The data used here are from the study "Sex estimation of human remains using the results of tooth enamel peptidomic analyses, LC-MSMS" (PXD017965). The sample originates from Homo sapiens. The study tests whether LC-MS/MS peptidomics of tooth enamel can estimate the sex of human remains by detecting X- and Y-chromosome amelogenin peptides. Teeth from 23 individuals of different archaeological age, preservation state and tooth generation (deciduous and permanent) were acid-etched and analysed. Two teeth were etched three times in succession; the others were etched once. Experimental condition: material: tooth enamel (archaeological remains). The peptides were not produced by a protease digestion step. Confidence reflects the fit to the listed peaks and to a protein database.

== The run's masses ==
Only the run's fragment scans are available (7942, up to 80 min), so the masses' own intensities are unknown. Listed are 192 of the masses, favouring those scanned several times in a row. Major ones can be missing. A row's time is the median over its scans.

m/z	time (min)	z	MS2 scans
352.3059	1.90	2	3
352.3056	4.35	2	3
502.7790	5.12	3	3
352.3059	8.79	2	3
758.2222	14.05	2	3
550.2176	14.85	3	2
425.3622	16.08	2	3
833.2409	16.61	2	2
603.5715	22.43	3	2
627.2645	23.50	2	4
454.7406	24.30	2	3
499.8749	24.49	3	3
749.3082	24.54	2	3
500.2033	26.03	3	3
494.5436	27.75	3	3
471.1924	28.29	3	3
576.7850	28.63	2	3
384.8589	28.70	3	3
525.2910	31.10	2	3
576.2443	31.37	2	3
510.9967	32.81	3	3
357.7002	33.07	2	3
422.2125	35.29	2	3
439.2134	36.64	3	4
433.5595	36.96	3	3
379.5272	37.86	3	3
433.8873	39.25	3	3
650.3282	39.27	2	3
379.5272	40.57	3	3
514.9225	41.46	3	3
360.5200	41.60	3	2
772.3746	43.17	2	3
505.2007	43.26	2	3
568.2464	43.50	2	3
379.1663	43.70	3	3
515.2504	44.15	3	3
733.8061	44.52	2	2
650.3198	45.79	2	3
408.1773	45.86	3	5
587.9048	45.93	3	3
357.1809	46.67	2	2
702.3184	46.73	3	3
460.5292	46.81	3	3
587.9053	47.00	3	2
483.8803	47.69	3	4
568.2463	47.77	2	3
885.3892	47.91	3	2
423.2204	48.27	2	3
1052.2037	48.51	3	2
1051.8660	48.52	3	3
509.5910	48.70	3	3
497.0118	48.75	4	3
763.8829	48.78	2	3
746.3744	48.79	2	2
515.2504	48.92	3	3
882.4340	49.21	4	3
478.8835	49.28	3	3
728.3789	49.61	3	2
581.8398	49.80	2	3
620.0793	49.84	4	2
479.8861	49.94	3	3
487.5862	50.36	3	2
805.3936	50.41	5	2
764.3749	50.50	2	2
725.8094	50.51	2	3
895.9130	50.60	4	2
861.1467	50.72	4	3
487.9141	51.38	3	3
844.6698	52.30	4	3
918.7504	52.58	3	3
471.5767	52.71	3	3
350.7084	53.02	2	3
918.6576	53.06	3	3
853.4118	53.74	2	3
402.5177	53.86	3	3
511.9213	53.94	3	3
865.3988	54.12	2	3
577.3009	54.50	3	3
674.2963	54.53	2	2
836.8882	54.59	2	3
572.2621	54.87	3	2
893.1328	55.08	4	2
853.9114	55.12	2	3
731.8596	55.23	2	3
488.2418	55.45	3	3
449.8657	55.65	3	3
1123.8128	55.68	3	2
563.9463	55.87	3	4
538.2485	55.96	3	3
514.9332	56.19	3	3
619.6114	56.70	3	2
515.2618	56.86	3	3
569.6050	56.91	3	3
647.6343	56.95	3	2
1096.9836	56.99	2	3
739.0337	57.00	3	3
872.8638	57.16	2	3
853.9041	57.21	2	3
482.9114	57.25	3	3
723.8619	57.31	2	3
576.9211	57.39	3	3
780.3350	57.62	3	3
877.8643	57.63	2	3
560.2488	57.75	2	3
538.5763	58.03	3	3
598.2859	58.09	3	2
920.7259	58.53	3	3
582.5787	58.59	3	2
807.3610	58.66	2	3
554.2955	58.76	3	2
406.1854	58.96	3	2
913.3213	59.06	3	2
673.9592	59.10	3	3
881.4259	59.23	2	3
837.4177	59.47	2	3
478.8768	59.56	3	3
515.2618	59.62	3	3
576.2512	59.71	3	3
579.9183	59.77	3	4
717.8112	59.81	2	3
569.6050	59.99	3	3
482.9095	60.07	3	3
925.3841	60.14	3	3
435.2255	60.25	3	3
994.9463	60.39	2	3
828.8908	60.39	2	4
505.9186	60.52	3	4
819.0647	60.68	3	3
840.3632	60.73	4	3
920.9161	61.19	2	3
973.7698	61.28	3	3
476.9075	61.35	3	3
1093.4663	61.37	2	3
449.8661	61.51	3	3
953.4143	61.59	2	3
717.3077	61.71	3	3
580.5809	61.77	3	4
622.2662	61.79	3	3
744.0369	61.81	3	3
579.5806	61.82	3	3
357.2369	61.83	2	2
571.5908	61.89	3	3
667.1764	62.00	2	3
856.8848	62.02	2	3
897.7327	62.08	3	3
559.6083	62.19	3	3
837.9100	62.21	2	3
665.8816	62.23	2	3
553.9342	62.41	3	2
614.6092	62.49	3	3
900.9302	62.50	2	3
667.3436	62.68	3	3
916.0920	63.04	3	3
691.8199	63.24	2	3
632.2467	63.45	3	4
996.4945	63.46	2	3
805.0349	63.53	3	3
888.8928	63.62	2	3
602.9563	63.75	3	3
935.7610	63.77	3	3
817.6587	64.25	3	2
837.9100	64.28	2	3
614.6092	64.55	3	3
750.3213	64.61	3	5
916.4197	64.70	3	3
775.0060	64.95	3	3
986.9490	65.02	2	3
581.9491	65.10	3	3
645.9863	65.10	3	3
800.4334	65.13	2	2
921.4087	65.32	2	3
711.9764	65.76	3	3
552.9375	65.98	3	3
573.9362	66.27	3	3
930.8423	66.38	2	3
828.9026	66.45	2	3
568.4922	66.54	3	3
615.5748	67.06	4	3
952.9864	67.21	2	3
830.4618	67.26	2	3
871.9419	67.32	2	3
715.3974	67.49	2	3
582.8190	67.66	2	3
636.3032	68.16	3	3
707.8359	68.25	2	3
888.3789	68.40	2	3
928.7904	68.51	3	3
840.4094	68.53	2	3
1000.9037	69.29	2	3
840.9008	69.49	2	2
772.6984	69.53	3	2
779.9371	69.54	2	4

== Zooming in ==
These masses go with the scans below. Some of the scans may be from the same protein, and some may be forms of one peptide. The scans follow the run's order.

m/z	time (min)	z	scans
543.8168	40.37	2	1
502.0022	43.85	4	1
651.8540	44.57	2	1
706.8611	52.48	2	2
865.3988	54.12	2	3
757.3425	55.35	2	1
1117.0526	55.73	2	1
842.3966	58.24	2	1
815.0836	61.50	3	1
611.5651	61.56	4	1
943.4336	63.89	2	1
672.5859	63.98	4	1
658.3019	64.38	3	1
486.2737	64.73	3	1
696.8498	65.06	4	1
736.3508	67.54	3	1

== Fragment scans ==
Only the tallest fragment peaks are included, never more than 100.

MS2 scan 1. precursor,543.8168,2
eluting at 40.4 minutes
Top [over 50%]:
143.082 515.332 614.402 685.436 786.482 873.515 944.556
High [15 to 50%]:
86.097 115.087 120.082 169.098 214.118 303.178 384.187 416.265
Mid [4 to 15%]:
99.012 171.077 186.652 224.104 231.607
Match: AAASTAVVIAGR, confident
Annotated peaks:
614.402: y6
143.082: b2
515.332: y5
873.515: y9
685.436: y7
786.482: y8
944.556: y10
115.087: a2
416.265: y4
86.097: Imm-L/I
214.118: b3
384.187: b5-H2O
303.178: y3

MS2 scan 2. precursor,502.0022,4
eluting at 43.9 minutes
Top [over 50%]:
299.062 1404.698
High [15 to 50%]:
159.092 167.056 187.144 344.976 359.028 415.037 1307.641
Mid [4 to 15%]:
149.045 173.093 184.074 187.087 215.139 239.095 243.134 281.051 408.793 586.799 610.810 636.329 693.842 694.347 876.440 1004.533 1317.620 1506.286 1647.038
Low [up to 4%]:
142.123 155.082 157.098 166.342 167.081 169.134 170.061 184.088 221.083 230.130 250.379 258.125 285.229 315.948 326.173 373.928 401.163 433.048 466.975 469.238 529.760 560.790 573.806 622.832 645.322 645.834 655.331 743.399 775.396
Match: TLEAWPSTDKTKREEVD, probable
Annotated peaks:
1404.698: y12
187.144: a2
159.092: Imm-W
1307.641: y11
215.139: b2
876.440: y7
1004.533: y8
610.810: y10^2
693.842: y12-H2O^2
645.322: y11-H2O^2
775.396: y6
326.173: b3-H2O

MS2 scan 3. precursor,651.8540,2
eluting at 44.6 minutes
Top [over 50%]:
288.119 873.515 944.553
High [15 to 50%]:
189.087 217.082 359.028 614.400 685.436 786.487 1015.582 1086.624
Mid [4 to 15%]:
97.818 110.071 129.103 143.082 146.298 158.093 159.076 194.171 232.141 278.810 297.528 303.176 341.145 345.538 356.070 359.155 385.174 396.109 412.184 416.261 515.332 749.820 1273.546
Compared with scan 1, the neutral mass is about 216.07 Da heavier. Recurring here: scan 1's y3, y4, y5, y6, y7, y8, y9 and y10. Shifted by that mass: that scan's b2 to 359.155 (b4 here).
Match: SEAAASTAVVIAGR, confident
Annotated peaks:
873.515: y9
944.553: y10
288.119: b3
217.082: b2
786.487: y8
685.436: y7
1086.624: y12
1015.582: y11
189.087: a2
614.400: y6
515.332: y5
359.155: b4
412.184: b5-H2O
303.176: y3
416.261: y4
143.082: internal-AA
341.145: b4-H2O
232.141: y2
158.093: y1-NH3
159.076: internal-AS

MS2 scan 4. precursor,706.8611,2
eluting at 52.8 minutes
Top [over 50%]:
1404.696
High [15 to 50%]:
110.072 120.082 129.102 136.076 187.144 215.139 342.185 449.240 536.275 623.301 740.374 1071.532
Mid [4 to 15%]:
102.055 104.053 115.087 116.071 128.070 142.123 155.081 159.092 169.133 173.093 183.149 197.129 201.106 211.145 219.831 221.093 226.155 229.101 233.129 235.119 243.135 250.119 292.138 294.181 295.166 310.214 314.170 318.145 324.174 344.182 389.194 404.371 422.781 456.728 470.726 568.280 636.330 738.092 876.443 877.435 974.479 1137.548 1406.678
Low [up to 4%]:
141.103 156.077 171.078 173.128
Match: MPLPPHPGHPGYI, confident
Annotated peaks:
1071.532: y10
623.301: internal-PPHPGH
342.185: b3
740.374: y7
136.076: Imm-Y
110.072: Imm-H
536.275: y10^2
449.240: y4
974.479: y9
318.145: internal-PGY
324.174: b3-H2O
877.435: y8
104.053: Imm-M
229.101: b2
201.106: a2
389.194: internal-PHPG
295.166: y2

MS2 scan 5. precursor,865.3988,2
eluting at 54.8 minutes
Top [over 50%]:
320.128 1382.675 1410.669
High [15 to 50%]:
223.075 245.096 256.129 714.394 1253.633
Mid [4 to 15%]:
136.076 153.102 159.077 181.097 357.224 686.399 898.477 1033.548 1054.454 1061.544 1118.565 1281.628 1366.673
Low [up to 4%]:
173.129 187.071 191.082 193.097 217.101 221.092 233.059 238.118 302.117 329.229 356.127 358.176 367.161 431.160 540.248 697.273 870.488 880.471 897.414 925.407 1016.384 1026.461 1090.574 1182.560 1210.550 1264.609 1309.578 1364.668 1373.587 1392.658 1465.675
Match: SIRPPYPSYGYEPM[+15.9949]G, confident
Annotated peaks:
1382.675: a12
1410.669: b12
320.128: y3
1253.633: a11
256.129: y3-CH4SO
223.075: y2
245.096: internal-PM[+15.9949]
714.394: b6
1281.628: b11
1118.565: b10
357.224: b3
686.399: a6
1033.548: a9
136.076: Imm-Y
159.077: y2-CH4SO
1061.544: b9
898.477: b8
1309.578: y12-CH4SO
1090.574: a10
173.129: a2
431.160: y4-H2O
870.488: a8
302.117: y3-H2O
1392.658: b12-H2O
880.471: b8-H2O
358.176: internal-PPY
217.101: internal-PM[+15.9949]-CO
193.097: internal-YG-CO
221.092: internal-YG
1465.675: y13-CH4SO
1264.609: b11-NH3
329.229: a3

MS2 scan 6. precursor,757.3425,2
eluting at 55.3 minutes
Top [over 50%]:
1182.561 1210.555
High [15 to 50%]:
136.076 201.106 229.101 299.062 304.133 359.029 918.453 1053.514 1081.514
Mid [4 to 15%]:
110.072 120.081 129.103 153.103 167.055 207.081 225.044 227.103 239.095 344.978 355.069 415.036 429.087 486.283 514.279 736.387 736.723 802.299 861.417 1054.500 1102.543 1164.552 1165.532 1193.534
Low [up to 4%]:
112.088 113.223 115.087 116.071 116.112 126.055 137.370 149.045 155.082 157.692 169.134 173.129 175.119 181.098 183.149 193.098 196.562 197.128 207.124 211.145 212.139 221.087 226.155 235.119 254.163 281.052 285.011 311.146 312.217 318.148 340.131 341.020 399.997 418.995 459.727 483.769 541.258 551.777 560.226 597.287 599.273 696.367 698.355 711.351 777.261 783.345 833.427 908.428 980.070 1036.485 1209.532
Match: RPPYPSYGYEPMG, confident
Annotated peaks:
1182.561: a10
1210.555: b10
304.133: y3
918.453: b8
136.076: Imm-Y
1081.514: b9
1053.514: a9
207.081: y2
514.279: b4
1193.534: b10-NH3
861.417: b7
486.283: a4
833.427: a7
698.355: b6
541.258: b9^2
254.163: b2
459.727: b8^2
112.088: Imm-R-NH3

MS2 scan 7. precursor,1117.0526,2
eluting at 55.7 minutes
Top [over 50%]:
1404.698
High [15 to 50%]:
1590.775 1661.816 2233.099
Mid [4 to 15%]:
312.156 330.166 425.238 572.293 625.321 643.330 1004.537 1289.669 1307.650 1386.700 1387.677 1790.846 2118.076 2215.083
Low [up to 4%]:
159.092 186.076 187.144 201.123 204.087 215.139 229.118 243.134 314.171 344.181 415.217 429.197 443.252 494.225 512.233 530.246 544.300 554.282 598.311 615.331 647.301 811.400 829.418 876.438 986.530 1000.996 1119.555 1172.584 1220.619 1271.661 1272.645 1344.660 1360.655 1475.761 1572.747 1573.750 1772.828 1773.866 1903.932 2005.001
Relative to scan 2, this peptide measures about 228.11 Da heavier. The peaks in common include that scan's y7, y8, y11 and y12. Moved by the same mass: scan 2's b2 to 443.252 (b4 here).
Match: DLTLEAWPSTDKTKREEVD, confident
Annotated peaks:
1404.698: y12
2233.099: parent
1590.775: y13
1661.816: y14
1790.846: y15
1004.537: y8
330.166: b3
643.330: b6
625.321: b6-H2O
572.293: b5
1307.650: y11
312.156: b3-H2O
1387.677: y12-NH3
1386.700: y12-H2O
425.238: b4-H2O
2118.076: y18
829.418: b7
215.139: internal-LT
554.282: b5-H2O
2005.001: y17
876.438: y7
229.118: b2
1573.750: y13-NH3
201.123: a2
647.301: y5
1572.747: y13-H2O
443.252: b4
243.134: internal-LE
314.171: internal-LEA
1772.828: y15-H2O
811.400: b7-H2O
344.181: internal-TLE
415.217: internal-TLEA
1119.555: y9
159.092: Imm-W
1903.932: y16
187.144: internal-LT-CO
1000.996: b17^2
615.331: a6
1220.619: y10
544.300: a5
986.530: y8-H2O

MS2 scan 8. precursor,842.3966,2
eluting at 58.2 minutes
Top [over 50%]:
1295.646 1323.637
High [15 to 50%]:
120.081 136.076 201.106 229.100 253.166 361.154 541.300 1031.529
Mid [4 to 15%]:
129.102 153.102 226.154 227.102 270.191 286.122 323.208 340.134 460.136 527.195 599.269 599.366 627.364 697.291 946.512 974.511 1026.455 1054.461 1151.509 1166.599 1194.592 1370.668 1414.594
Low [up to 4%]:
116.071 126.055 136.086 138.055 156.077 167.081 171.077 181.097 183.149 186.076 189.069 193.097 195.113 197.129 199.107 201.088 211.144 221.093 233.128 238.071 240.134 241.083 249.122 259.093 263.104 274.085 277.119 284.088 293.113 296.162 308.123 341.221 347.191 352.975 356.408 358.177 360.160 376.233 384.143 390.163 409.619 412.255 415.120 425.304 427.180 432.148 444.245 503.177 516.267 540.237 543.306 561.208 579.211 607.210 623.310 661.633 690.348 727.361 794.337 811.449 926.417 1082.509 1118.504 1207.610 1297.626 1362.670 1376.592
Match: IRPPYPSYGYEPMGG, confident
Annotated peaks:
1323.637: b11
1295.646: a11
361.154: y4
1031.529: b9
253.166: b2-NH3
136.076: Imm-Y
1166.599: a10
627.364: b5
1194.592: b10
1414.594: y13
599.366: a5
270.191: b2
946.512: a8
974.511: b8
286.122: internal-PMG
516.267: b9^2
811.449: b7
358.177: internal-PPY
390.163: internal-YEP
308.123: internal-SYG

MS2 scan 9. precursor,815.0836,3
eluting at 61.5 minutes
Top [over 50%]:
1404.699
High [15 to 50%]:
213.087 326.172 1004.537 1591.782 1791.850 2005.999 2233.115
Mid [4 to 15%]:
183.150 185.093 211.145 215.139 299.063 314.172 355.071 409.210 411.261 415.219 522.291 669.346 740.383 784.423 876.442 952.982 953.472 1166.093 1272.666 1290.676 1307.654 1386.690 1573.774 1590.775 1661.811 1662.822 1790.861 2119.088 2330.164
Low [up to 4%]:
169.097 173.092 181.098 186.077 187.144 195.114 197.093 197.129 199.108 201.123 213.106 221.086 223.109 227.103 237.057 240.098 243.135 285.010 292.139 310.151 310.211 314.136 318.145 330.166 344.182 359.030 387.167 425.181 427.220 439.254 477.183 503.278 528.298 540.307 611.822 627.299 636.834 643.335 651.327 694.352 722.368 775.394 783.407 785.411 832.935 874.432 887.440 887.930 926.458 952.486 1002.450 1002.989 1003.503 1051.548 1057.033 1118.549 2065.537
Compared with scan 7, this peptide measures about 210.14 Da heavier. Recurring here: that scan's y7, y8, y11, y12, y13, y14 and y15. Shifted by that mass: that scan's b2 to 439.254 (b4 here), b3 to 540.307 (b5 here).
Match: LPDLTLEAWPSTDKTKREEVD, confident
Annotated peaks:
1404.699: y12
326.172: b3
213.087: internal-PD
2233.115: y19
1791.850: y15+i
1004.537: y8
1662.822: y14+i
1790.861: y15
2330.164: y20
876.442: y7
1590.775: y13
1573.774: y13-NH3
1661.811: y14
183.150: a2
215.139: internal-LT
1307.654: y11
522.291: b5-H2O
185.093: internal-PS
1386.690: y12-H2O
411.261: a4
669.346: internal-PDLTLE
314.172: internal-LEA
415.219: internal-TLEA
211.145: b2
427.220: internal-PDLT
775.394: y6
540.307: b5
694.352: y12-NH3^2
1002.989: y17^2
439.254: b4
344.182: internal-TLE
187.144: internal-LT-CO
952.486: y16^2
387.167: internal-EAW
197.129: internal-LT-H2O
243.135: internal-LE
330.166: internal-DLT

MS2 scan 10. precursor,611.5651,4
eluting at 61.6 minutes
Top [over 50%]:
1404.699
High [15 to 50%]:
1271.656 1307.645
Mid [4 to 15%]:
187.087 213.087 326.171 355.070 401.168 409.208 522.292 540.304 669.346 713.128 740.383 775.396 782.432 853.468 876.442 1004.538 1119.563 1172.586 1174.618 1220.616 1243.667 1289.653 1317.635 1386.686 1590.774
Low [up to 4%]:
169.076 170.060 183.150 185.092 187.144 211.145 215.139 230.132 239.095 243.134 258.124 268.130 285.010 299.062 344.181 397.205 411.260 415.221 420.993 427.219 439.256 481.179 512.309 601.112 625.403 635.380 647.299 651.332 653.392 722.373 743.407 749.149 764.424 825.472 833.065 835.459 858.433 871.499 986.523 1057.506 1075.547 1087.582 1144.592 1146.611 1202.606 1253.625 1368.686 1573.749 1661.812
The same neutral mass as scan 9, in a different charge state and at about the same time. The peaks in common include scan 9's b5, y6, y7, y8, y11, y12, y13 and y14.
Match: LPDLTLEAWPSTDKTKREEVD, confident
Annotated peaks:
1404.699: y12
1307.645: y11
1386.686: y12-H2O
1004.538: y8
1220.616: y10
876.442: y7
326.171: b3
853.468: b8
782.432: b7
1119.563: y9
1590.774: y13
540.304: b5
522.292: b5-H2O
213.087: internal-PD
401.168: internal-PSTD
669.346: internal-PDLTLE
775.396: y6
1202.606: y10-H2O
647.299: y5
427.219: internal-PDLT
1661.812: y14
185.092: internal-PS
1573.749: y13-NH3
825.472: a8
835.459: b8-H2O
258.124: internal-AW
415.221: internal-TLEA
764.424: b7-H2O
653.392: b6
635.380: b6-H2O
439.256: b4
215.139: internal-LT
512.309: a5
243.134: internal-LE
858.433: y7-H2O
411.260: a4
986.523: y8-H2O
187.144: internal-LT-CO
183.150: a2
344.181: internal-TLE
211.145: b2

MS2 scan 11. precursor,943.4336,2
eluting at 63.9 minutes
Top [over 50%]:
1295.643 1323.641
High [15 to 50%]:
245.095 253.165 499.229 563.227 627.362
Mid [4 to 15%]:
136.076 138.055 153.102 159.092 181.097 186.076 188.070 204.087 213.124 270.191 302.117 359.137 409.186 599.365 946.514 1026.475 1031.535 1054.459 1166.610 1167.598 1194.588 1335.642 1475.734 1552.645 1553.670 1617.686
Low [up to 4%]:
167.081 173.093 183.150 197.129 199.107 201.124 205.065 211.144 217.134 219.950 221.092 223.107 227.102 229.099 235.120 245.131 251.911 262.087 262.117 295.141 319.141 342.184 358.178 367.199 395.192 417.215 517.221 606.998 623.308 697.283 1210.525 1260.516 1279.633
Relative to scan 8, this peptide measures about 202.07 Da heavier. Recurring here: that scan's b2, b5, b9, b10 and b11. Moved by the same mass: scan 8's y4 to 563.227 (y5 here).
Match: IRPPYPSYGYEPM[+15.9949]GGW, probable
Annotated peaks:
1323.641: b11
1295.643: a11
563.227: y5
499.229: y5-CH4SO
253.165: b2-NH3
627.362: b5
270.191: b2
1194.588: b10
599.365: a5
136.076: Imm-Y
359.137: internal-PM[+15.9949]GG
1031.535: b9
302.117: internal-PM[+15.9949]G
159.092: Imm-W
262.117: y2
358.178: internal-PPY
697.283: internal-PSYGYE
319.141: y3
262.087: internal-M[+15.9949]GG

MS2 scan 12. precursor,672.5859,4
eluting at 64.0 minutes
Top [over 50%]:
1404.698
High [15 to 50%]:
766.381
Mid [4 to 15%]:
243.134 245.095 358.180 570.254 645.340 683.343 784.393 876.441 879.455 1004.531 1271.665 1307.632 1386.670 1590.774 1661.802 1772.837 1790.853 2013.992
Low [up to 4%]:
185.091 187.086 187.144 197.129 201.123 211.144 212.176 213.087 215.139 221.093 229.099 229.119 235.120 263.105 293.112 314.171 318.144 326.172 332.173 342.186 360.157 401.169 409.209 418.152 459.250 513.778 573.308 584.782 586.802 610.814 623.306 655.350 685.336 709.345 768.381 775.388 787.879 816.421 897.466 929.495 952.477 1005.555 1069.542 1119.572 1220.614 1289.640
Relative to scan 10, this peptide measures about 244.08 Da heavier. The peaks in common include scan 10's y7, y8, y9, y10, y11, y12, y13 and y14. Shifted by that mass: that scan's b3 to 570.254 (b5 here), b4 to 683.343 (b6 here), b5 to 784.393 (b7 here), b6 to 897.466 (b8 here).
Match: PM[+15.9949]LPDLTLEAWPSTDKTKREEVD, confident
Annotated peaks:
1404.698: y12
766.381: b7-H2O
1590.774: y13
1790.853: y15
570.254: b5
1307.632: y11
683.343: b6
784.393: b7
1386.670: y12-H2O
245.095: b2
1772.837: y15-H2O
358.180: b3
879.455: b8-H2O
1661.802: y14
243.134: internal-LE
876.441: y7
1004.531: y8
197.129: internal-LT-H2O
655.350: a6
215.139: internal-LT
187.144: internal-LT-CO
1119.572: y9
314.171: internal-LEA
401.169: internal-PSTD
952.477: y16^2
1289.640: y11-H2O
897.466: b8
775.388: y6
201.123: internal-DL-CO
1220.614: y10
185.091: internal-PS
213.087: internal-PD
610.814: y10^2
211.144: internal-LP
326.172: internal-LPD
229.119: internal-DL

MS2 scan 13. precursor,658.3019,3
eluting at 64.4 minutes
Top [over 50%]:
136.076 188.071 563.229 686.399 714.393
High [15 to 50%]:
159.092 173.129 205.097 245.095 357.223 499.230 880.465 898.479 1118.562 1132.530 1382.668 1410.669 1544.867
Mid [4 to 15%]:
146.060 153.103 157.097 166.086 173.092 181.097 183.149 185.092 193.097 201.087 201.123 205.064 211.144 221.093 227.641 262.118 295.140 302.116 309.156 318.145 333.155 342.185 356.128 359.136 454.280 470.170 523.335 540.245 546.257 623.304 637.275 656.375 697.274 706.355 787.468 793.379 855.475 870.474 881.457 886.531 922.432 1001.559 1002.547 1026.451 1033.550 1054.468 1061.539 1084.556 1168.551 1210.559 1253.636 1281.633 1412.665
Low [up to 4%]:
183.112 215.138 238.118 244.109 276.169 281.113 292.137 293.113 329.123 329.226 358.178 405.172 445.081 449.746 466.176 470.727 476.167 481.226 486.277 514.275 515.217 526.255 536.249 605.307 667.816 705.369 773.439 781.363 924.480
Relative to scan 11, the neutral mass is about 87.03 Da heavier. The peaks in common include that scan's y2 and y5. Moved by the same mass: that scan's b2 to 357.223 (b3 here), b5 to 714.393 (b6 here), b9 to 1118.562 (b10 here), b10 to 1281.633 (b11 here), b11 to 1410.669 (b12 here).
Match: SIRPPYPSYGYEPM[+15.9949]GGW, confident
Annotated peaks:
714.393: b6
686.399: a6
136.076: Imm-Y
563.229: y5
205.097: y1
245.095: internal-PM[+15.9949]
1118.562: b10
1410.669: b12
159.092: Imm-W
880.465: b8-H2O
898.479: b8
499.230: y5-CH4SO
1382.668: a12
357.223: b3
173.129: a2
262.118: y2
359.136: internal-PM[+15.9949]GG
302.116: internal-PM[+15.9949]G
1253.636: a11
221.093: internal-YG
193.097: internal-YG-CO
157.097: internal-PS-CO
185.092: internal-PS
1033.550: a9
1061.539: b9
205.064: internal-M[+15.9949]G
881.457: b8-NH3
201.123: b2
454.280: b4
227.641: b4^2
1281.633: b11
514.275: internal-RPPY
183.112: b2-H2O
358.178: internal-PPY
276.169: b5^2
466.176: y4
293.113: internal-YE
329.226: a3
449.746: b8^2
244.109: y2-H2O

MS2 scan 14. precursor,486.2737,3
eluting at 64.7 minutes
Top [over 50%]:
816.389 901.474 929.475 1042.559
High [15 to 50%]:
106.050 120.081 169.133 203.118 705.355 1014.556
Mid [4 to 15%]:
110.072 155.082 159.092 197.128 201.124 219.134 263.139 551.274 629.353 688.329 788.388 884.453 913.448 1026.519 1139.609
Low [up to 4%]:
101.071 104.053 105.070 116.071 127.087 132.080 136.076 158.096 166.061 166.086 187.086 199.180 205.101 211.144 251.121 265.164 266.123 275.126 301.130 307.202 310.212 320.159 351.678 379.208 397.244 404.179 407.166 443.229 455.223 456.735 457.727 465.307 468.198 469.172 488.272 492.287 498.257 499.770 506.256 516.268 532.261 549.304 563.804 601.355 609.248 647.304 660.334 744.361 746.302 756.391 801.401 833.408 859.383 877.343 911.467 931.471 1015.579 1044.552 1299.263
Match: GGWLHHQIIPVLS, confident
Annotated peaks:
929.475: b8
816.389: b7
901.474: a8
1042.559: b9
106.050: y1
169.133: internal-PV-CO
688.329: b6
197.128: internal-PV
159.092: Imm-W
1139.609: b10
110.072: Imm-H
219.134: y2
551.274: b5
201.124: y2-H2O
301.130: b3
516.268: internal-LHHQ
660.334: a6
101.071: Imm-Q
211.144: internal-IP
275.126: internal-HH
310.212: internal-IPV
911.467: b8-H2O
456.735: b8-NH3^2
379.208: internal-HQI
397.244: y4-H2O
266.123: internal-HQ

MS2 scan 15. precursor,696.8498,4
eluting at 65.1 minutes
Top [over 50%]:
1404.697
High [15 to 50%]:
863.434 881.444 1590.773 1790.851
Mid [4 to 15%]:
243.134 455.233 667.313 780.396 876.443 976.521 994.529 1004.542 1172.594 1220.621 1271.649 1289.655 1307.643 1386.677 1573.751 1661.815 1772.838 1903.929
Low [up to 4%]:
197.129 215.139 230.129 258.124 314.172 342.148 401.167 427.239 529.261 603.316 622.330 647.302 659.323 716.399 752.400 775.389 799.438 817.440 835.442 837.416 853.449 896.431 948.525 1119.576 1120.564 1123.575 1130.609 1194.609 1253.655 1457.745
Compared with scan 12, the neutral mass is about 97.06 Da heavier. The peaks in common include that scan's y8, y9, y10, y11, y12, y13, y14 and y15. Shifted by that mass: that scan's b2 to 342.148 (b3 here), b3 to 455.233 (b4 here), b5 to 667.313 (b6 here), b6 to 780.396 (b7 here), b7 to 881.444 (b8 here).
Match: PPM[+15.9949]LPDLTLEAWPSTDKTKREEVD, confident
Annotated peaks:
1404.697: y12
863.434: b8-H2O
881.444: b8
1590.773: y13
1790.851: y15
667.313: b6
1661.815: y14
1307.643: y11
780.396: b7
1386.677: y12-H2O
1004.542: y8
1772.838: y15-H2O
1903.929: y16
455.233: b4
1573.751: y13-NH3
1220.621: y10
876.443: y7
243.134: internal-LE
976.521: b9-H2O
994.529: b9
401.167: internal-PSTD
1194.609: b11
603.316: b6-CH4SO
215.139: internal-LT
1119.576: y9
314.172: internal-LEA
647.302: y5
427.239: a4
775.389: y6
230.129: internal-AW-CO
716.399: b7-CH4SO
752.400: a7
529.261: internal-PSTDK
1123.575: b10
342.148: b3
258.124: internal-AW
853.449: a8
197.129: internal-LT-H2O
1130.609: b11-CH4SO

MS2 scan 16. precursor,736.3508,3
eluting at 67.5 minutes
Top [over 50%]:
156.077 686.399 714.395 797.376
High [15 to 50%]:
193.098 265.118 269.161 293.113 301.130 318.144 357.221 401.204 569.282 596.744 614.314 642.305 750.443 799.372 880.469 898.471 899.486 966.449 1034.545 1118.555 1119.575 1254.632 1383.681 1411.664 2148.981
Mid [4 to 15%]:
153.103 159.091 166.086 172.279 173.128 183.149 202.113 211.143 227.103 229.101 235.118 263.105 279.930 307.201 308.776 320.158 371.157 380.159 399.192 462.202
Relative to scan 13, the neutral mass is about 234.15 Da heavier. Recurring here: scan 13's b3, b6, b8 and b10. Shifted by that mass: scan 13's y5 to 797.376 (y7 here).
Match: SIRPPYPSYGYEPMGGWLH, probable
Annotated peaks:
797.376: y7
714.395: b6
686.399: a6
156.077: y1
1118.555: b10
569.282: y5
642.305: internal-PMGGWL
898.471: b8
357.221: b3
880.469: b8-H2O
269.161: y2
301.130: internal-GGW
159.091: Imm-W
399.192: y7^2
173.128: a2

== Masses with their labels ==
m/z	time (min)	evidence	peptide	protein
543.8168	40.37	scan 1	AAASTAVVIAGR	SERPINC1
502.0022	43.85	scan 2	TLEAWPSTDKTKREEVD	AMELX
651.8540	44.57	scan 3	SEAAASTAVVIAGR	SERPINC1
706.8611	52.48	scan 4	MPLPPHPGHPGYI	AMELX (or a close relative)
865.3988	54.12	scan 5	SIRPPYPSYGYEPM[+15.9949]G	AMELX
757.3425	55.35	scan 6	RPPYPSYGYEPMG	AMELX
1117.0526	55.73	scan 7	DLTLEAWPSTDKTKREEVD	AMELX
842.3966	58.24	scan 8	IRPPYPSYGYEPMGG	AMELX
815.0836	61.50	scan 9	LPDLTLEAWPSTDKTKREEVD	AMELX
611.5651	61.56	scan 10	LPDLTLEAWPSTDKTKREEVD	AMELX
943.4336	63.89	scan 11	IRPPYPSYGYEPM[+15.9949]GGW	AMELX
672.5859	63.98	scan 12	PM[+15.9949]LPDLTLEAWPSTDKTKREEVD	AMELX
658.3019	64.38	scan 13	SIRPPYPSYGYEPM[+15.9949]GGW	AMELX
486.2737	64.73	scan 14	GGWLHHQIIPVLS	AMELX
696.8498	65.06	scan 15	PPM[+15.9949]LPDLTLEAWPSTDKTKREEVD	AMELX
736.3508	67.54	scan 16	SIRPPYPSYGYEPMGGWLH	AMELX

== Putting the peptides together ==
- Scans 1 and 3: 2 peptides of Antithrombin-III (SERPINC1, P01008). These scans cover residues 412-425 of its 464 residues.
- Scans 2, 4, 5, 6, 7, 8, 9, 10, 11, 12, 13, 14, 15 and 16: 13 peptides of Amelogenin, X isoform (AMELX, Q99217). These scans cover residues 17-29, 44-70 and 168-191 of its 191 residues. 1 of the peptides could also come from a close relative.